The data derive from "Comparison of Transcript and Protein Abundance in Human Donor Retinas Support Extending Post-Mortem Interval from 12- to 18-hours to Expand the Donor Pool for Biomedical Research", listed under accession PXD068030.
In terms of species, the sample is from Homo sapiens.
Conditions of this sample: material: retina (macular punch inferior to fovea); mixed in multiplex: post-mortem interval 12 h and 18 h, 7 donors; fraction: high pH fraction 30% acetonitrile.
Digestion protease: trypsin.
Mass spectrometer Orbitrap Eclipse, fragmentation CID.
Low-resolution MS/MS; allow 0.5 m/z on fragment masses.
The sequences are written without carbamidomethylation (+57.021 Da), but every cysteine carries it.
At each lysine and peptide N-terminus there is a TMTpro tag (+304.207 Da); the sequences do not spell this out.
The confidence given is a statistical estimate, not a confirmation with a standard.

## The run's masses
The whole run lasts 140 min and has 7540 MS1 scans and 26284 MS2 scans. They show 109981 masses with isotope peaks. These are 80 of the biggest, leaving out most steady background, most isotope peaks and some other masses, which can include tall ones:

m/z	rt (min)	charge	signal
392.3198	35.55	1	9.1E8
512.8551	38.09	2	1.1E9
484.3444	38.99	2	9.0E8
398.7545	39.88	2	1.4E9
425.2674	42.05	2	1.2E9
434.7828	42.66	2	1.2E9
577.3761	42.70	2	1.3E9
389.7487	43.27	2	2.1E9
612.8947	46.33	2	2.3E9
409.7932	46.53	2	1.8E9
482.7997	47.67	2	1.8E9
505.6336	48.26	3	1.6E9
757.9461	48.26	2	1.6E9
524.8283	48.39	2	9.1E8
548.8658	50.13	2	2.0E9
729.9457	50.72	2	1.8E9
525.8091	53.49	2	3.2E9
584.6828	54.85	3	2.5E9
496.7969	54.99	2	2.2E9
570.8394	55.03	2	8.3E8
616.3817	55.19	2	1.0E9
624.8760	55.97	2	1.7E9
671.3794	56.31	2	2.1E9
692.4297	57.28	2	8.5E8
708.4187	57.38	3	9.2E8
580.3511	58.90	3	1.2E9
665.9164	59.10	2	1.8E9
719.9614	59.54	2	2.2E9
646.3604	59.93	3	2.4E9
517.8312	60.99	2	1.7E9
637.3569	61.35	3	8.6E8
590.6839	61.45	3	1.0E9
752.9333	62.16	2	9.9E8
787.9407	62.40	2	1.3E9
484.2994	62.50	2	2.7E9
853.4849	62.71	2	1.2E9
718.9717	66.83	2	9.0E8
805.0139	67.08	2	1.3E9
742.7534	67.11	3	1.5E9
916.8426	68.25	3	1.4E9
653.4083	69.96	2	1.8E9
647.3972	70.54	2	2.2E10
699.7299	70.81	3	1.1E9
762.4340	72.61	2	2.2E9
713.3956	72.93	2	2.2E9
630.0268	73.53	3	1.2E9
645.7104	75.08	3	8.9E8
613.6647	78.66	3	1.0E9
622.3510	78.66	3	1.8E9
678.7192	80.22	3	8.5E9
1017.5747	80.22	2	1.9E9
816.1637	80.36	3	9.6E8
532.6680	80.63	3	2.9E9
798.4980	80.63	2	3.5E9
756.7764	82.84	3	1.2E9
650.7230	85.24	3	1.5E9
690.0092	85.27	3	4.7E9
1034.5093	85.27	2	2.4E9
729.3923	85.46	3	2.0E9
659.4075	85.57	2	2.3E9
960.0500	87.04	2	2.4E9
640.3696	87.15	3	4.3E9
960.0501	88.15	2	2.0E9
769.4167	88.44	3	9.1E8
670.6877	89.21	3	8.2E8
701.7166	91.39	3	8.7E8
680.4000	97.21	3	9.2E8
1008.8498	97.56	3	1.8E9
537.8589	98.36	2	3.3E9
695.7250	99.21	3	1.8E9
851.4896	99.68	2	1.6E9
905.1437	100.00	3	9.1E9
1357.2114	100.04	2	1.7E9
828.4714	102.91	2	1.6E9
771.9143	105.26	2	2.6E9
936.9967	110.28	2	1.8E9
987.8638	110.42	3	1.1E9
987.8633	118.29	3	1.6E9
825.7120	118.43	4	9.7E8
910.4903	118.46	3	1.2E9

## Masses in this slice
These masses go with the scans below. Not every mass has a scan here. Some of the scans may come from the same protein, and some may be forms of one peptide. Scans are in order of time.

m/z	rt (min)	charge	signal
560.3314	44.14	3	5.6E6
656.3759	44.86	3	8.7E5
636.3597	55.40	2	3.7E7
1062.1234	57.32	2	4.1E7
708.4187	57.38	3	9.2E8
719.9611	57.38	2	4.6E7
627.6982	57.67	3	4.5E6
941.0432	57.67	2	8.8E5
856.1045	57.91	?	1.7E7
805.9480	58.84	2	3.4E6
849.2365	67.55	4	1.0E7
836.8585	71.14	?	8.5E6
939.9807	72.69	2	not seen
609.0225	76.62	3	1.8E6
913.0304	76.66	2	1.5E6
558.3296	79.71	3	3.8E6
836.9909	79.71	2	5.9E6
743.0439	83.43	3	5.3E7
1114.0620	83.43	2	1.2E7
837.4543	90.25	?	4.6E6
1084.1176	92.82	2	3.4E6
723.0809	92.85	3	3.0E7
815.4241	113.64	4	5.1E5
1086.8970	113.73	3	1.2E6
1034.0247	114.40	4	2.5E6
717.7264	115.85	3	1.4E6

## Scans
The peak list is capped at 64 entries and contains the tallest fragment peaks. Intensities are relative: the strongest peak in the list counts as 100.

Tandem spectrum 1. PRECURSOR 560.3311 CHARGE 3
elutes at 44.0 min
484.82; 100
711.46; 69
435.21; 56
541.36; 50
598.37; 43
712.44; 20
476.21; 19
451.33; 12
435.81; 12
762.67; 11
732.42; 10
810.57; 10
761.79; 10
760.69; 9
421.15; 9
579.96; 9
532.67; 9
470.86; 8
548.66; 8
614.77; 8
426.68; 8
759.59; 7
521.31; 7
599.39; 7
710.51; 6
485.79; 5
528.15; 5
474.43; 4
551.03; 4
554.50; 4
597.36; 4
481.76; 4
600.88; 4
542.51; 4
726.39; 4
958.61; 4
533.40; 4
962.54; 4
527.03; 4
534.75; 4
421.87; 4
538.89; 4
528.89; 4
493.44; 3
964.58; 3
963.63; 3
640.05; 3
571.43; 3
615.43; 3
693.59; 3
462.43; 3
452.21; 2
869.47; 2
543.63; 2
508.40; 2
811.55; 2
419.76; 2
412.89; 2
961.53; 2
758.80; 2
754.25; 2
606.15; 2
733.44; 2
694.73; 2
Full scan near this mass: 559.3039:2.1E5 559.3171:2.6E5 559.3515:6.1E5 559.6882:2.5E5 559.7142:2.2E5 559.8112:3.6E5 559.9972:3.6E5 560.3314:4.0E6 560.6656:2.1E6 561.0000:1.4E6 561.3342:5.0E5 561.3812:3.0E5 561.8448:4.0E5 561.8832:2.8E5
Fragment ions:
- b_5++, 435.21
- y_1+, 451.33
- y_1+ iso1, 452.21
- b_6-NH3++ or b_6-H2O++, 476.21
- b_6++, 484.82
- b_2+, 521.31
- b_7++, 541.36
- y_7++, 579.96
- y_2+, 598.37
- y_2+ iso1, 599.39
- b_8++, 614.77
- y_3+, 711.46
- y_3+ iso1, 712.44
- b_4+, 732.42
- b_4+ iso1, 733.44
- y_4+, 810.57
- y_4+ iso1, 811.55
- b_5+, 869.47
Candidates, best first:
#1 SEPNHVIFK (very high)
Protein: S-arrestin (SAG, P10523)

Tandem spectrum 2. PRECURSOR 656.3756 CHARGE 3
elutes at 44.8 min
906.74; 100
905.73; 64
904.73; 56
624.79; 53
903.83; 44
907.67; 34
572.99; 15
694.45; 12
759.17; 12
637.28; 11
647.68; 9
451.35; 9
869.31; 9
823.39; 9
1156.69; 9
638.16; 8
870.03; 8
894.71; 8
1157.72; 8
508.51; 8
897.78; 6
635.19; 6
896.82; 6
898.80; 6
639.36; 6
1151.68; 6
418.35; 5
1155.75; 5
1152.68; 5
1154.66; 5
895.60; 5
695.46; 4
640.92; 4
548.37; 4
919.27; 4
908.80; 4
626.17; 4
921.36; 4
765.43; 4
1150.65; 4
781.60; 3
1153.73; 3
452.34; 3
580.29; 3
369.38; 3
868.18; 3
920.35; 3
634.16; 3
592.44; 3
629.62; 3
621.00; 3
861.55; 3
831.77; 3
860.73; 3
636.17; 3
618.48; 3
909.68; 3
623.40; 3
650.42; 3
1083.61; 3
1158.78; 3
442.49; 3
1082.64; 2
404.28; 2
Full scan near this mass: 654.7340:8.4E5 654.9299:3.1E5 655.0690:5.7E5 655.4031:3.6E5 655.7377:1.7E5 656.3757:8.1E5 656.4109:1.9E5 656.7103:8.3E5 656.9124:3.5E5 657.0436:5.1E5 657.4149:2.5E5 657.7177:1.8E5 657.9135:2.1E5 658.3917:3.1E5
Fragment ions:
- y_1+, 451.35
- y_1+ iso1, 452.34
- b_4++, 572.99
- y_2+, 580.29
- b_5++, 637.28
- y_3+, 694.45
- y_3+ iso1, 695.46
- b_7++, 759.17
- y_4+, 823.39
- y_6+, 1083.61
Candidates, best first:
#1 KFMEENEK (high)
Protein: B-cell receptor-associated protein 29 (BCAP29, Q9UHQ4)

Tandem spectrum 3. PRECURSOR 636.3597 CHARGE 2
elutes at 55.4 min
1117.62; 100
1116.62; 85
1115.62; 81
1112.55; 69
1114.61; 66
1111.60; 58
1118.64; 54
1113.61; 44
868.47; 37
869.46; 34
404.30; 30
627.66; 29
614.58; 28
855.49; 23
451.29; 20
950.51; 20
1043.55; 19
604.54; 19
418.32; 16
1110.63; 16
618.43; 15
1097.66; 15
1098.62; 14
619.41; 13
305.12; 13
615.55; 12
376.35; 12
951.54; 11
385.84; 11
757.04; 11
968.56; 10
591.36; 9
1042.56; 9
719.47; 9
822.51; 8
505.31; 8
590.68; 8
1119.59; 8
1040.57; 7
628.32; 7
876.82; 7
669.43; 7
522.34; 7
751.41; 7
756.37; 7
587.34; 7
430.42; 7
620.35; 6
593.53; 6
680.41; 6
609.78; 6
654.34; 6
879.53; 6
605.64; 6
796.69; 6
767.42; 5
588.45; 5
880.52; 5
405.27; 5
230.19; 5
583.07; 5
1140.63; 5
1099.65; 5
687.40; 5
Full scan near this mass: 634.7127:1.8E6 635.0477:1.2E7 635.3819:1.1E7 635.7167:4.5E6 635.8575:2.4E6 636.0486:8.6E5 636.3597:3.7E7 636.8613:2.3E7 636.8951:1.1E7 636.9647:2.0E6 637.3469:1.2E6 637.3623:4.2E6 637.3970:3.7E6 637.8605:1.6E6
Fragment ions:
- y_2-NH3+, 305.12
- a_1+, 376.35
- b_1+, 404.30
- b_1+ iso1, 405.27
- b_2+, 505.31
- b_3+, 618.43
- prec-H2O++, 627.66
- y_5+, 654.34
- b_4+, 719.47
- y_6+, 767.42
- y_7+, 868.47
- b_5+, 879.53
- b_6+, 950.51
- b_6+ iso1, 951.54
- b_7+, 1097.66
Candidates, best first:
#1 VTLTCAFR (high)
Protein: S-arrestin (SAG, P10523) (or a close relative)

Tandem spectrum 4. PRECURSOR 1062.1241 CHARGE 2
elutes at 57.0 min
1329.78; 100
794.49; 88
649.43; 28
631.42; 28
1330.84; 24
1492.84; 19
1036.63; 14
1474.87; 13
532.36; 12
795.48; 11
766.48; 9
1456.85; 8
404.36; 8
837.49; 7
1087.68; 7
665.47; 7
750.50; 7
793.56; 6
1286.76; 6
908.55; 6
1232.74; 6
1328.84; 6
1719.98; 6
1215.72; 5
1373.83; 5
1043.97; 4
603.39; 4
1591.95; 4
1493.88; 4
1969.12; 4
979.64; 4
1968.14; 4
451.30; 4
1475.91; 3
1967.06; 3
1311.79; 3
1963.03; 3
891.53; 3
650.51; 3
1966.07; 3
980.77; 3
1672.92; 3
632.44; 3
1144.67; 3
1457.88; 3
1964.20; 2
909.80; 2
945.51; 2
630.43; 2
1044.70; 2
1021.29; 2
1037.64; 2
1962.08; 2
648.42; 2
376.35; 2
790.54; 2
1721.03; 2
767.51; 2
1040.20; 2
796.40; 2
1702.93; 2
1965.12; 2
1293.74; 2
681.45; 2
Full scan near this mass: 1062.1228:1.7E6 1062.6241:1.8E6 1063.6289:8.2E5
Fragment ions:
- a_1+, 376.35
- b_1+, 404.36
- y_1+, 451.30
- b_2+, 532.36
- a_3+, 603.39
- b_3+, 631.42
- y_3+, 649.43
- y_3+ iso1, 650.51
- y_11++, 665.47
- y_4+, 750.50
- a_4+, 766.48
- b_4+, 794.49
- b_4+ iso1, 795.48
- y_5+, 837.49
- y_6+, 908.55
- y_7+, 979.64
- y_7+ iso1, 980.77
- y_8+, 1036.63
- y_8+ iso1, 1037.64
- b_7+, 1087.68
- b_8+, 1144.67
- y_10+, 1232.74
- b_10+, 1286.76
- y_11-H2O+, 1311.79
- y_11+, 1329.78
- y_11+ iso1, 1330.84
- b_11+, 1373.83
- b_12-H2O+, 1456.85
- b_12+, 1474.87
- y_12+, 1492.84
- y_12+ iso1, 1493.88
- y_13+, 1591.95
- b_14+, 1672.92
- y_14-NH3+, 1702.93
- y_14+, 1719.98
- y_14+ iso1, 1721.03
Candidates, best first:
#1 VQVYPPVGAASTPTK (very high)
Protein: S-arrestin (SAG, P10523)

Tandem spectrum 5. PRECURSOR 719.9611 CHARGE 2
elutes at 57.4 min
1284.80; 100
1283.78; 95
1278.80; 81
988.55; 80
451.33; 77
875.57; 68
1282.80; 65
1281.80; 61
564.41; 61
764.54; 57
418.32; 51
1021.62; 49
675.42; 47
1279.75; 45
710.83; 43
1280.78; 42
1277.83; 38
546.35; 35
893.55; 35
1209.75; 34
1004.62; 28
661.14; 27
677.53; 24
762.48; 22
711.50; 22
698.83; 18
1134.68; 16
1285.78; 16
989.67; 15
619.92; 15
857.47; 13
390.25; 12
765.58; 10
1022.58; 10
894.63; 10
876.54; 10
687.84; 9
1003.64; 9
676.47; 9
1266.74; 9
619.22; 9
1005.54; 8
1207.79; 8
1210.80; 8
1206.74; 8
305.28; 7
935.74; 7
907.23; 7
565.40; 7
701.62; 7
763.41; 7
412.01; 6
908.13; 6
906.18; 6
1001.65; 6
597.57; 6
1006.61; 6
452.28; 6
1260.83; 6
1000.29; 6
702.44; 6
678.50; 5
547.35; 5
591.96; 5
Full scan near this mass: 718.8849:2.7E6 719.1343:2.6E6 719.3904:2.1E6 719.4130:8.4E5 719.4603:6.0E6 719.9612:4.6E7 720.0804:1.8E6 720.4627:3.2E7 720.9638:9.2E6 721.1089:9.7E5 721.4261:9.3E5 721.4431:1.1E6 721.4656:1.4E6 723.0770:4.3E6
Fragment ions:
- a_1+, 390.25
- b_1+, 418.32
- y_1+, 451.33
- y_1+ iso1, 452.28
- b_2+, 546.35
- y_2+, 564.41
- y_2+ iso1, 565.40
- b_3+, 675.42
- b_3+ iso1, 676.47
- y_3+, 677.53
- y_3+ iso1, 678.50
- prec-H2O++, 710.83
- b_4+, 762.48
- b_4+ iso1, 763.41
- y_4+, 764.54
- y_4+ iso1, 765.58
- b_5-H2O+, 857.47
- b_5+, 875.57
- y_5+, 893.55
- y_5+ iso1, 894.63
- b_6+, 988.55
- b_6+ iso1, 989.67
- y_6-H2O+, 1003.64
- y_6-NH3+, 1004.62
- y_6-NH3+ iso1, 1005.54
- y_6+, 1021.62
- y_6+ iso1, 1022.58
Candidates, best first:
#1 LQESLLK (high)
Protein: S-arrestin (SAG, P10523) (or a close relative)

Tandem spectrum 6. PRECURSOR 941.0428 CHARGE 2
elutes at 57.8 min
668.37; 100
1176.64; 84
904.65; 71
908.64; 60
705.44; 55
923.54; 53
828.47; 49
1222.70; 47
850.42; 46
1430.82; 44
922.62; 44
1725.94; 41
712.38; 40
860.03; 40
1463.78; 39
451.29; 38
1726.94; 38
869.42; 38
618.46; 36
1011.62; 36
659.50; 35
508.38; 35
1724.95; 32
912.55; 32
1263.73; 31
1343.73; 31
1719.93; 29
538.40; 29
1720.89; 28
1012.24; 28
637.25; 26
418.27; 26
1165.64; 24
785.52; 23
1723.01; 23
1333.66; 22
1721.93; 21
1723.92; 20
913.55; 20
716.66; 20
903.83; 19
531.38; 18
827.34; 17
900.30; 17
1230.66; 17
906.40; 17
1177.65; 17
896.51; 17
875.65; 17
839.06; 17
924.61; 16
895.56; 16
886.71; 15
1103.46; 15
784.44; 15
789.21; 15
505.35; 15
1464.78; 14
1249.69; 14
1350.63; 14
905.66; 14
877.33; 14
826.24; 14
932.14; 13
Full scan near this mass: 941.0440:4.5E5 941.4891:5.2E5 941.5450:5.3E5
Fragment ions:
- b_1+, 418.27
- y_1+, 451.29
- b_2+, 531.38
- y_2+, 538.40
- b_3+, 659.50
- b_4+, 716.66
- y_5+, 908.64
- prec-H2O++, 932.14
- y_7+, 1165.64
- y_8+, 1222.70
- b_8+, 1230.66
- y_9-NH3+, 1333.66
- b_9+, 1343.73
- y_9+, 1350.63
- b_10+, 1430.82
- y_10+, 1463.78
- y_10+ iso1, 1464.78
Candidates, best first:
#1 ILQGPCEQISK (very high)
Protein: Ras association domain-containing protein 2 (RASSF2, P50749)

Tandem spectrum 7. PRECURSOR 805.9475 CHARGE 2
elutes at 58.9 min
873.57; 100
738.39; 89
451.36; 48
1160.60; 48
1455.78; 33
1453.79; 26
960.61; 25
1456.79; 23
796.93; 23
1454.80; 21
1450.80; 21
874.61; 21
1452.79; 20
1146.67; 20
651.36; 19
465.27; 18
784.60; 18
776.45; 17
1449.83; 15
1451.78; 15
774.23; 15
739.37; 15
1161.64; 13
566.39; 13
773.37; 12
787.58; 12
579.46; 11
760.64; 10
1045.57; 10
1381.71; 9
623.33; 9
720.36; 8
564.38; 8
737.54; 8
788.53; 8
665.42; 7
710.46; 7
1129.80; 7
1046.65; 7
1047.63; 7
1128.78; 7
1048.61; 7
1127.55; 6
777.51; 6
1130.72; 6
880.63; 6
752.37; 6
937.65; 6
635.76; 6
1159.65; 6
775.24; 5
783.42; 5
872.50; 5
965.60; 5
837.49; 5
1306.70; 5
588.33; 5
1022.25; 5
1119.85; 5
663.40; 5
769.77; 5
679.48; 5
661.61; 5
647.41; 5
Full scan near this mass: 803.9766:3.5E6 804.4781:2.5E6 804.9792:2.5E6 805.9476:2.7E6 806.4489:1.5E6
Fragment ions:
- y_1+, 451.36
- b_1+, 465.27
- y_2+, 566.39
- a_2+, 623.33
- b_2+, 651.36
- y_3+, 679.48
- a_3+, 710.46
- b_3-H2O+, 720.36
- b_3+, 738.39
- b_3+ iso1, 739.37
- y_4+, 776.45
- y_4+ iso1, 777.51
- prec-H2O++, 796.93
- y_5+, 873.57
- y_5+ iso1, 874.61
- y_6+, 960.61
- b_6+, 1045.57
- b_6+ iso1, 1046.65
- y_7-H2O+, 1128.78
- y_7+, 1146.67
- b_7+, 1160.60
- b_7+ iso1, 1161.64
Candidates, best first:
#1 CWSPPLDK (very high)
Protein: Glutaminase kidney isoform, mitochondrial (GLS, O94925)

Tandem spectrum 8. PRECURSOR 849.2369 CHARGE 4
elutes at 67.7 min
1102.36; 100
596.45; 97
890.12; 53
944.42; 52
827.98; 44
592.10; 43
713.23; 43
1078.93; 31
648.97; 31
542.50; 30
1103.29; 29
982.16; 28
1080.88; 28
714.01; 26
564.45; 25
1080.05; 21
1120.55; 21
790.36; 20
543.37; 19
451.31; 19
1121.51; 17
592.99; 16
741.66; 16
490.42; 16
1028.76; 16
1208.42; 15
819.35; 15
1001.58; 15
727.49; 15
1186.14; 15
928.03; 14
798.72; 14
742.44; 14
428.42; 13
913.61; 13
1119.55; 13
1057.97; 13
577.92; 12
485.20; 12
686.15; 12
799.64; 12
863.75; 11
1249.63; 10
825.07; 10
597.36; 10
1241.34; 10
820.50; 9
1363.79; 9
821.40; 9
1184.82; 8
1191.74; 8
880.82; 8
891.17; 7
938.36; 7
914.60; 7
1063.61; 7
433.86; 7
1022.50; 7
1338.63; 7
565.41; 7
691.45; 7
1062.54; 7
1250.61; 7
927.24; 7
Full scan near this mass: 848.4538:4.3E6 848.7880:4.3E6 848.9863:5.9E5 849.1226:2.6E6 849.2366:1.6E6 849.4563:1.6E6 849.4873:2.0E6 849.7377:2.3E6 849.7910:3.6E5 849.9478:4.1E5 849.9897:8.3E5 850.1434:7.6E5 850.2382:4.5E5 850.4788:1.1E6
Fragment ions:
- b_2++, 433.86
- y_1+, 451.31
- b_3++, 490.42
- y_7++, 542.50
- y_2+, 564.45
- y_2+ iso1, 565.41
- y_8++, 577.92
- b_5++, 596.45
- y_3+, 727.49
- b_17+++, 790.36
- y_13++, 819.35
- b_18+++, 827.98
- b_20+++, 890.12
- y_5+, 913.61
- y_5+ iso1, 914.60
- b_21+++, 944.42
- b_22+++, 982.16
- b_13++, 1028.76
- y_18++, 1102.36
- b_15++, 1120.55
- b_17++, 1184.82
- b_5+, 1191.74
- y_20++, 1208.42
- b_18++, 1241.34
- y_10+, 1338.63
Candidates, best first:
#1 KELPDPSQRPLGEPSAGLGEYLK (very high)
Protein: Chromobox protein homolog 8 (CBX8, Q9HC52)

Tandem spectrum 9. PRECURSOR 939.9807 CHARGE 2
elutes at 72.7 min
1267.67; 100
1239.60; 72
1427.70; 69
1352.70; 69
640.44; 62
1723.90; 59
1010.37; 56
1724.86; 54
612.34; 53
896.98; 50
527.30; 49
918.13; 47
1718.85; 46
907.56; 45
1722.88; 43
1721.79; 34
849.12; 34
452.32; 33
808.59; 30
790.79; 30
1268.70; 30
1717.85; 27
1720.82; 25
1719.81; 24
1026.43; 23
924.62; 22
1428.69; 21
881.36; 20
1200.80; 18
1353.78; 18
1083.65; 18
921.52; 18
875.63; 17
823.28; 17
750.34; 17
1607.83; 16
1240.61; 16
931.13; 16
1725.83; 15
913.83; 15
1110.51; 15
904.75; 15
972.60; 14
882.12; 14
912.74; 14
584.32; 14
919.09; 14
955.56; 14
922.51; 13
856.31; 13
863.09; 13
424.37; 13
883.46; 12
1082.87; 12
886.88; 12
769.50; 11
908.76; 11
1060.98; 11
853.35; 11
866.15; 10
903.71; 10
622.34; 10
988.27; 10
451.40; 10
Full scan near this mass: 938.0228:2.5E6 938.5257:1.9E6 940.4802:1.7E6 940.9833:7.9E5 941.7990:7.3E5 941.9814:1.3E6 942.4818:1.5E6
Fragment ions:
- a_1+, 424.37
- b_1+, 452.32
- y_5+, 527.30
- a_2+, 584.32
- b_2+, 612.34
- y_6-H2O+, 622.34
- y_6+, 640.44
- y_7+, 769.50
- b_5+, 853.35
- b_6+, 924.62
- prec-H2O++, 931.13
- y_8+, 955.56
- y_9+, 1026.43
- y_10+, 1083.65
- b_7+, 1110.51
- b_8+, 1239.60
- b_8+ iso1, 1240.61
- y_12+, 1267.67
- y_12+ iso1, 1268.70
- b_9+, 1352.70
- b_9+ iso1, 1353.78
- y_13+, 1427.70
- y_13+ iso1, 1428.69
- b_12+, 1607.83
Candidates, best first:
#1 FCPSGAWELPGTPR (very high)
Protein: General transcription factor 3C polypeptide 2 (GTF3C2, Q8WUA4)

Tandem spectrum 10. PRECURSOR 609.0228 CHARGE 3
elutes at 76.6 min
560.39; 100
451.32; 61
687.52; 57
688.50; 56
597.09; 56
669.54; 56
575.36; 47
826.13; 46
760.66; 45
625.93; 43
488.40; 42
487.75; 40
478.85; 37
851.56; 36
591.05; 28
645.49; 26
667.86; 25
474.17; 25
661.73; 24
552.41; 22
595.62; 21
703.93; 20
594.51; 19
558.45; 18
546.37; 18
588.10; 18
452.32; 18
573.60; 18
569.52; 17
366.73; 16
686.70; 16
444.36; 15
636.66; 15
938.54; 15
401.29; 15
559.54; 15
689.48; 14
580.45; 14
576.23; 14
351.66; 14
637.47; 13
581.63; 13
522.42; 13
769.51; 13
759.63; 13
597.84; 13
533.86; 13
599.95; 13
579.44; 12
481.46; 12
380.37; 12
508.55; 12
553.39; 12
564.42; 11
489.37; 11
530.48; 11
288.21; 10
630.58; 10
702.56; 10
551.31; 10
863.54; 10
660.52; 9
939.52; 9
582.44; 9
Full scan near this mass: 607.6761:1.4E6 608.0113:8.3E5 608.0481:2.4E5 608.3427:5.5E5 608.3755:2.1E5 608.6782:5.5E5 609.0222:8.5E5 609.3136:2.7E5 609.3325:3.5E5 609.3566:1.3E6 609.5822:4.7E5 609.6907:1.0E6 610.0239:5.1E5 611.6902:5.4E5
Fragment ions:
- y_2+ or y_5++, 288.21
- y_3+, 401.29
- b_7++, 444.36
- b_8-H2O++, 478.85
- b_8++, 487.75
- y_4+, 488.40
- y_4+ iso1, 489.37
- y_9++, 533.86
- b_3+, 546.37
- b_9-H2O++, 560.39
- b_9++, 569.52
- y_5+, 575.36
- y_5+ iso1, 576.23
- y_11++, 591.05
- b_10++, 625.93
- b_4+, 645.49
- b_11++, 669.54
- y_6+, 688.50
- y_6+ iso1, 689.48
- b_5+ or y_14-H2O++, 702.56
- b_13-H2O++, 760.66
- b_13++, 769.51
- b_14++, 826.13
- y_7+, 851.56
- y_8+, 938.54
- y_8+ iso1, 939.52
Candidates, best first:
#1 VAAVGGQSYLSSILR (very high)
Protein: Phosphofurin acidic cluster sorting protein 1 (PACS1, Q6VY07)

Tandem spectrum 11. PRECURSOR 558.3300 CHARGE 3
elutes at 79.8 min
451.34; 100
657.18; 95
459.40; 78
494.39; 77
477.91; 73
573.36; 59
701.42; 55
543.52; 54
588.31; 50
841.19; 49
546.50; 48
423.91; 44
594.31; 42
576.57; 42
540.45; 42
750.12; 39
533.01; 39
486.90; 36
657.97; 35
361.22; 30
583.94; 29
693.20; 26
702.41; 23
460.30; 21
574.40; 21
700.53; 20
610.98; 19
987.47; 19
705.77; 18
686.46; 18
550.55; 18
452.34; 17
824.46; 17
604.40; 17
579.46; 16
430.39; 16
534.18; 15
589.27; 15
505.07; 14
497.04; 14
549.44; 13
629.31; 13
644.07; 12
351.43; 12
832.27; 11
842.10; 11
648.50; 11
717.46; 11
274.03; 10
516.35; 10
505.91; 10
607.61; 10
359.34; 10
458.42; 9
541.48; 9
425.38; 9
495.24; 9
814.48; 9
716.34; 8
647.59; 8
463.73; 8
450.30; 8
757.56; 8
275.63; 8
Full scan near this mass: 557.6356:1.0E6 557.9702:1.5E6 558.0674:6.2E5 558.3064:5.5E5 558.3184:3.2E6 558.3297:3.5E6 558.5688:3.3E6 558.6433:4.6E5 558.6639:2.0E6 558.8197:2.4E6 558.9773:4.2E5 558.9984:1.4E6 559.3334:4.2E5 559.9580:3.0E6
Fragment ions:
- y_5++, 351.43
- y_2+, 361.22
- b_5++, 430.39
- y_7++, 458.42
- y_3+, 460.30
- b_6-H2O++, 477.91
- b_6++, 486.90
- b_7++, 543.52
- b_2+, 546.50
- y_4+, 588.31
- y_4+ iso1, 589.27
- b_8++, 607.61
- b_9++, 657.18
- y_5+, 701.42
- y_5+ iso1, 702.41
- b_10++, 750.12
- y_6+, 814.48
Candidates, best first:
#1 IQPDTIIQVWR (high)
Protein: Beta-hexosaminidase subunit alpha (HEXA, P06865)

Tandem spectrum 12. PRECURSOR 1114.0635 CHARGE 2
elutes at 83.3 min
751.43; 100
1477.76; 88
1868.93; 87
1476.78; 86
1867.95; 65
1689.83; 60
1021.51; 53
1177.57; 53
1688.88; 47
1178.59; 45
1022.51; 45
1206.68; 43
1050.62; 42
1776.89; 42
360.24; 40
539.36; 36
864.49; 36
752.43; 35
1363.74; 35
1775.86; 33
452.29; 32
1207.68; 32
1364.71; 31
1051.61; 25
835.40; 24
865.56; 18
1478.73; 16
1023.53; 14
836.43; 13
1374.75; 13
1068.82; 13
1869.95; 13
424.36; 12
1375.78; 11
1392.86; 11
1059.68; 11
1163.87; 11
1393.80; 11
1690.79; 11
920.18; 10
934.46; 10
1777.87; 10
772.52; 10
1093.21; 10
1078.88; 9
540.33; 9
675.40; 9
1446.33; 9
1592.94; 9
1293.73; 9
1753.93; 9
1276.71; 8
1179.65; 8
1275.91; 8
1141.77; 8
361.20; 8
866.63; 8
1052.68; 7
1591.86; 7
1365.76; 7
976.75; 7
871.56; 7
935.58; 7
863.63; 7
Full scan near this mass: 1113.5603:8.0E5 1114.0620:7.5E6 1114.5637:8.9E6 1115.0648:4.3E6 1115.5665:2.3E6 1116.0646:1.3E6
Fragment ions:
- y_3+, 360.24
- y_3+ iso1, 361.20
- a_1+, 424.36
- b_1+, 452.29
- b_2+, 539.36
- b_2+ iso1, 540.33
- y_6+, 675.40
- b_4+, 751.43
- b_4+ iso1, 752.43
- y_7+, 835.40
- y_7+ iso1, 836.43
- b_5+, 864.49
- b_5+ iso1, 865.56
- y_8+, 934.46
- y_8+ iso1, 935.58
- y_9+, 1021.51
- b_6+, 1050.62
- b_6+ iso1, 1051.61
- y_11+, 1177.57
- y_11+ iso1, 1178.59
- b_8+, 1206.68
- b_8+ iso1, 1207.68
- b_9+, 1293.73
- y_12+, 1363.74
- y_12+ iso1, 1364.71
- b_10-H2O+, 1374.75
- b_10-H2O+ iso1, 1375.78
- b_10+, 1392.86
- b_10+ iso1, 1393.80
- y_13+, 1476.78
- y_13+ iso1, 1477.76
- y_14+, 1591.86
- y_14+ iso1, 1592.94
- y_15+, 1688.88
- y_15+ iso1, 1689.83
- y_16+, 1775.86
- y_16+ iso1, 1776.89
- b_14+, 1867.95
- b_14+ iso1, 1868.93
Candidates, best first:
#1 FSPDLWGVSVCTVDGQR (very high)
Protein: Glutaminase kidney isoform, mitochondrial (GLS, O94925)

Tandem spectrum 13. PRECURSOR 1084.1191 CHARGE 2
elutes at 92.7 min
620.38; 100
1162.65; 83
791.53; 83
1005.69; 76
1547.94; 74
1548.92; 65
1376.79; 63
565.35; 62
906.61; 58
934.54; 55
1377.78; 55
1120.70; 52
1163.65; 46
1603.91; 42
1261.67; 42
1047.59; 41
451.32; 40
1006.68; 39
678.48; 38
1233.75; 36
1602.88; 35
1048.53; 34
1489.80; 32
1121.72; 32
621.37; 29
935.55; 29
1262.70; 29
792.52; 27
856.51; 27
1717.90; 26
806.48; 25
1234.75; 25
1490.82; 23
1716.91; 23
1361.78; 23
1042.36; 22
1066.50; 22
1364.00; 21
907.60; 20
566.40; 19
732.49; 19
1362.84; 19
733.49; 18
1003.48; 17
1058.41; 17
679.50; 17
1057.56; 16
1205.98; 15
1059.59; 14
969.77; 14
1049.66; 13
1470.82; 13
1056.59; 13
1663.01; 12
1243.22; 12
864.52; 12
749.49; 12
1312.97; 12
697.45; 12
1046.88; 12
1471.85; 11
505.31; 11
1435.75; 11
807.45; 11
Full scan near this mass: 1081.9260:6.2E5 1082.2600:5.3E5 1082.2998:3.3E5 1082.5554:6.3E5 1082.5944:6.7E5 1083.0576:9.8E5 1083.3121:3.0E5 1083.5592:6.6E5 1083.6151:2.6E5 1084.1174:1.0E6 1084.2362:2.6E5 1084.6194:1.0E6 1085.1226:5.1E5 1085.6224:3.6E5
Fragment ions:
- y_1+, 451.32
- b_2+, 505.31
- y_2+, 565.35
- y_2+ iso1, 566.40
- b_3+, 620.38
- b_3+ iso1, 621.37
- y_3+, 678.48
- y_3+ iso1, 679.50
- y_4+, 791.53
- y_4+ iso1, 792.52
- b_4+, 806.48
- b_4+ iso1, 807.45
- y_5+, 906.61
- y_5+ iso1, 907.60
- b_5+, 934.54
- b_5+ iso1, 935.55
- y_6+, 1005.69
- y_6+ iso1, 1006.68
- b_6+, 1047.59
- b_6+ iso1, 1048.53
- y_7+, 1120.70
- y_7+ iso1, 1121.72
- b_7+, 1162.65
- b_7+ iso1, 1163.65
- y_8+, 1233.75
- y_8+ iso1, 1234.75
- b_8+, 1261.67
- b_8+ iso1, 1262.70
- y_9+, 1361.78
- y_9+ iso1, 1362.84
- b_9+, 1376.79
- b_9+ iso1, 1377.78
- b_10+, 1489.80
- b_10+ iso1, 1490.82
- y_10+, 1547.94
- y_10+ iso1, 1548.92
- b_11+, 1602.88
- b_11+ iso1, 1603.91
- y_11+, 1663.01
- b_12+, 1716.91
- b_12+ iso1, 1717.90
Candidates, best first:
#1 SLDWQIDVDLLNK (very high)
Protein: 26S proteasome non-ATPase regulatory subunit 6 (PSMD6, Q15008)

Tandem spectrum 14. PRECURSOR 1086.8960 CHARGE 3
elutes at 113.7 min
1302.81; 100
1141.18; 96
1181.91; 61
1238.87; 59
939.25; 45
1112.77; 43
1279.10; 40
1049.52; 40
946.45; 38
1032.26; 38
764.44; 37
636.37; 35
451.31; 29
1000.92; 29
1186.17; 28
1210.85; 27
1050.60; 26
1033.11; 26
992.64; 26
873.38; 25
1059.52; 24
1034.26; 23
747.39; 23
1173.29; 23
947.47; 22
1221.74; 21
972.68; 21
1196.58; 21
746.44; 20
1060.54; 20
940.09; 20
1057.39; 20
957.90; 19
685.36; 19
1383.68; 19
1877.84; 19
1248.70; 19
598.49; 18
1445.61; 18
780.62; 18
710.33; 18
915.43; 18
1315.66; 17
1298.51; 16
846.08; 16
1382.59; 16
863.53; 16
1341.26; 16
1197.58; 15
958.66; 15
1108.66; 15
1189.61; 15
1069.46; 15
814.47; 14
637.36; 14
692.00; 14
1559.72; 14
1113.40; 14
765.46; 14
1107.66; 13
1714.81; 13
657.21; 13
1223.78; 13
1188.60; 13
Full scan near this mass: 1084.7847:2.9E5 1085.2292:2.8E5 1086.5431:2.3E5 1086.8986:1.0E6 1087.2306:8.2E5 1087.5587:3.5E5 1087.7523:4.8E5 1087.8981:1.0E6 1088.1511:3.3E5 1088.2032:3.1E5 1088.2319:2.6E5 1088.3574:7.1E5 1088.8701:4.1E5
Fragment ions:
- y_1+, 451.31
- y_3+, 636.37
- y_3+ iso1, 637.36
- y_9++, 692.00
- b_4+, 746.44
- y_4-NH3+, 747.39
- y_4+, 764.44
- y_4+ iso1, 765.46
- b_11++, 780.62
- b_12++, 846.08
- y_5+, 863.53
- b_13++, 939.25
- b_6+, 946.45
- b_6+ iso1, 947.47
- y_6+, 992.64
- b_14++, 1032.26
- y_7+, 1049.52
- y_7+ iso1, 1050.60
- b_7+, 1059.52
- b_7+ iso1, 1060.54
- b_8+, 1188.60
- b_17-H2O++, 1189.61
- y_8+, 1196.58
- y_8+ iso1, 1197.58
- y_9+, 1382.59
- b_11+, 1559.72
Candidates, best first:
#1 NDVITVLEQQDMWWFGEVQGQK (very high)
Protein: Intersectin-1 (ITSN1, Q15811)

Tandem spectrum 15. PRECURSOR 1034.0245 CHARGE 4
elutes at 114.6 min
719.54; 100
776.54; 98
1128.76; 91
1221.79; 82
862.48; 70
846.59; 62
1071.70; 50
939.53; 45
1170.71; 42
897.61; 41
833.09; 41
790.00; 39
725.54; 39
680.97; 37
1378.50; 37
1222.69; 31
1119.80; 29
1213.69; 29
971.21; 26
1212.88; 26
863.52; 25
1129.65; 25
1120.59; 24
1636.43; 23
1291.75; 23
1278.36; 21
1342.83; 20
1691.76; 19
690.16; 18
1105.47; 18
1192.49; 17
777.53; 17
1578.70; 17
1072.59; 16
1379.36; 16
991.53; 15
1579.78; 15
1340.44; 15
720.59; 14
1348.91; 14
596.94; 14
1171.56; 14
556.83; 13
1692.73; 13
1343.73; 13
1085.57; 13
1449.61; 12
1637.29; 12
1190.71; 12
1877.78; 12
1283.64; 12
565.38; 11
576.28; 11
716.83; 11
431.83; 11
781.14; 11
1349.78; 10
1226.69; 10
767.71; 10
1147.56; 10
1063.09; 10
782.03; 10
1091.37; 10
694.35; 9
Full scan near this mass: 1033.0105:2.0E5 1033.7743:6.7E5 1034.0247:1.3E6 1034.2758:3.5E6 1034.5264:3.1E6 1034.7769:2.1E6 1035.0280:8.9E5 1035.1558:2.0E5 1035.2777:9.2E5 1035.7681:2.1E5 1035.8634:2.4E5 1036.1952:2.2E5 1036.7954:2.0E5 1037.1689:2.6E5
Fragment ions:
- y_5++ or b_5++, 431.83
- y_7++, 556.83
- y_2+, 565.38
- b_8++, 596.94
- y_3+, 694.35
- y_10++, 719.54
- b_10++, 725.54
- y_11++, 776.54
- b_11++, 790.00
- y_12++, 833.09
- b_12++ or y_19-H2O+++, 846.59
- y_5+ or b_5+, 862.48
- y_13++, 897.61
- b_13++, 939.53
- y_14++, 971.21
- b_6+, 991.53
- y_16++, 1071.70
- y_25+++, 1091.37
- b_7+, 1105.47
- y_17-H2O++, 1119.80
- y_17++, 1128.76
- b_17++, 1170.71
- b_8+, 1192.49
- y_18++, 1221.79
- y_19++, 1278.36
- b_19++, 1291.75
- y_20++, 1342.83
- b_20++, 1348.91
- y_21++ or b_9+, 1378.50
- b_10+, 1449.61
- b_11+, 1578.70
- b_25++ or y_25++, 1636.43
- b_12+, 1691.76
- b_12+ iso1, 1692.73
- b_13+, 1877.78
Candidates, best first:
#1 SIEDIENSWAELWNSNFELNPDLHLPAENK (very high)
Protein: Nardilysin (NRDC, O43847)

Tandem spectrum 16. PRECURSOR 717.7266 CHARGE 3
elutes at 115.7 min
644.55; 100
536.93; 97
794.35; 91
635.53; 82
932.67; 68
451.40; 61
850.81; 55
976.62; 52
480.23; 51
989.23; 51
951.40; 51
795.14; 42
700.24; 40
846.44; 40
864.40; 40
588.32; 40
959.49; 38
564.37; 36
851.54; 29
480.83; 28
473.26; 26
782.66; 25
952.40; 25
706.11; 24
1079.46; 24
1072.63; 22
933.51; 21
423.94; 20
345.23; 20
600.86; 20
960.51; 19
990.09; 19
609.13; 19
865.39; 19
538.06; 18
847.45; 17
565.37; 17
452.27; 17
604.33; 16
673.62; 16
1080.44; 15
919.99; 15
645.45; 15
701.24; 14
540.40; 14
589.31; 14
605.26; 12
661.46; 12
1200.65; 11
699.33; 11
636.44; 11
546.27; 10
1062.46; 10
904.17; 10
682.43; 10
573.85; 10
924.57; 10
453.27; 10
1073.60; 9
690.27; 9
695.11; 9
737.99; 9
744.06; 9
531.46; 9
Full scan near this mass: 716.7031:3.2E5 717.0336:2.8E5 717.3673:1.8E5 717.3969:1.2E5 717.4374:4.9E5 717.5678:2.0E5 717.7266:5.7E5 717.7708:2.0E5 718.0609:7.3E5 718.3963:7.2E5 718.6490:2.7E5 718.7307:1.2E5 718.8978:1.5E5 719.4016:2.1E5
Fragment ions:
- y_3+, 345.23
- y_4+, 473.26
- y_9++, 540.40
- y_5+, 588.32
- y_5+ iso1, 589.31
- b_8++, 600.86
- b_3+, 604.33
- b_9-H2O++, 635.53
- b_9++, 644.55
- y_6-H2O+ or b_4-H2O+, 699.33
- y_6-NH3+, 700.24
- y_6-NH3+ iso1, 701.24
- b_11++, 782.66
- b_5+, 846.44
- b_5+ iso1, 847.45
- y_7+, 864.40
- y_7+ iso1, 865.39
- b_13++, 904.17
- b_14++, 932.67
- y_8+, 951.40
- y_8+ iso1, 952.40
- b_6+, 959.49
- b_6+ iso1, 960.51
- b_15++, 989.23
- y_9-NH3+, 1062.46
- b_7+, 1072.63
- b_7+ iso1, 1073.60
- y_9+, 1079.46
- y_9+ iso1, 1080.44
- b_8+, 1200.65
Candidates, best first:
#1 EGILELLQSFEDQGLR (very high)
Protein: NFX1-type zinc finger-containing protein 1 (ZNFX1, Q9P2E3)

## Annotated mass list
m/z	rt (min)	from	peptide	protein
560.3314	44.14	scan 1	SEPNHVIFK	SAG
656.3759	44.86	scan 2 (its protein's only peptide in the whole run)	KFMEENEK	BCAP29 (rests on one peptide)
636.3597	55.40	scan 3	VTLTCAFR	SAG (or a close relative)
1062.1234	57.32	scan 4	VQVYPPVGAASTPTK	SAG
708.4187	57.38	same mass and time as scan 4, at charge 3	VQVYPPVGAASTPTK	SAG
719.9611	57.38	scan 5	LQESLLK	SAG (or a close relative)
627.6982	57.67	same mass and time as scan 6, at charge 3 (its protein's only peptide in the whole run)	ILQGPCEQISK	RASSF2 (rests on one peptide)
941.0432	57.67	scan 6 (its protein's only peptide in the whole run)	ILQGPCEQISK	RASSF2 (rests on one peptide)
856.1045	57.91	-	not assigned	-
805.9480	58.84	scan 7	CWSPPLDK	GLS
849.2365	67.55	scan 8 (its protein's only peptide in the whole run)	KELPDPSQRPLGEPSAGLGEYLK	CBX8 (rests on one peptide)
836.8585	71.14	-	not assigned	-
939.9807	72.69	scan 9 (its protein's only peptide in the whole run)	FCPSGAWELPGTPR	GTF3C2 (rests on one peptide)
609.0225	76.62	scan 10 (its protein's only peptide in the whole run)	VAAVGGQSYLSSILR	PACS1 (rests on one peptide)
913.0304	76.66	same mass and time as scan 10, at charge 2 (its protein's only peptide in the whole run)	VAAVGGQSYLSSILR	PACS1 (rests on one peptide)
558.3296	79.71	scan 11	IQPDTIIQVWR	HEXA
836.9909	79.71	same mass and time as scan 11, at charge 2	IQPDTIIQVWR	HEXA
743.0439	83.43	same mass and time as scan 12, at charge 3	FSPDLWGVSVCTVDGQR	GLS
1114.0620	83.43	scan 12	FSPDLWGVSVCTVDGQR	GLS
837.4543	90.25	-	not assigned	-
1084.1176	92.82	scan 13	SLDWQIDVDLLNK	PSMD6
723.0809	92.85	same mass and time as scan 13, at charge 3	SLDWQIDVDLLNK	PSMD6
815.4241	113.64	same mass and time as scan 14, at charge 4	NDVITVLEQQDMWWFGEVQGQK	ITSN1
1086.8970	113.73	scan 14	NDVITVLEQQDMWWFGEVQGQK	ITSN1
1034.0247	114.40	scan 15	SIEDIENSWAELWNSNFELNPDLHLPAENK	NRDC
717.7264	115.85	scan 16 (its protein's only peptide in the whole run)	EGILELLQSFEDQGLR	ZNFX1 (rests on one peptide)

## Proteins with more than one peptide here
- Scans 1, 3, 4 and 5: 4 peptides of S-arrestin (SAG, P10523). These scans cover residues 10-18, 63-70 and 92-113 of its 405 residues. 2 of the peptides could also come from a close relative.
- Scans 7 and 12: 2 peptides of Glutaminase kidney isoform, mitochondrial (GLS, O94925). These scans cover residues 256-272 and 500-507 of its 669 residues.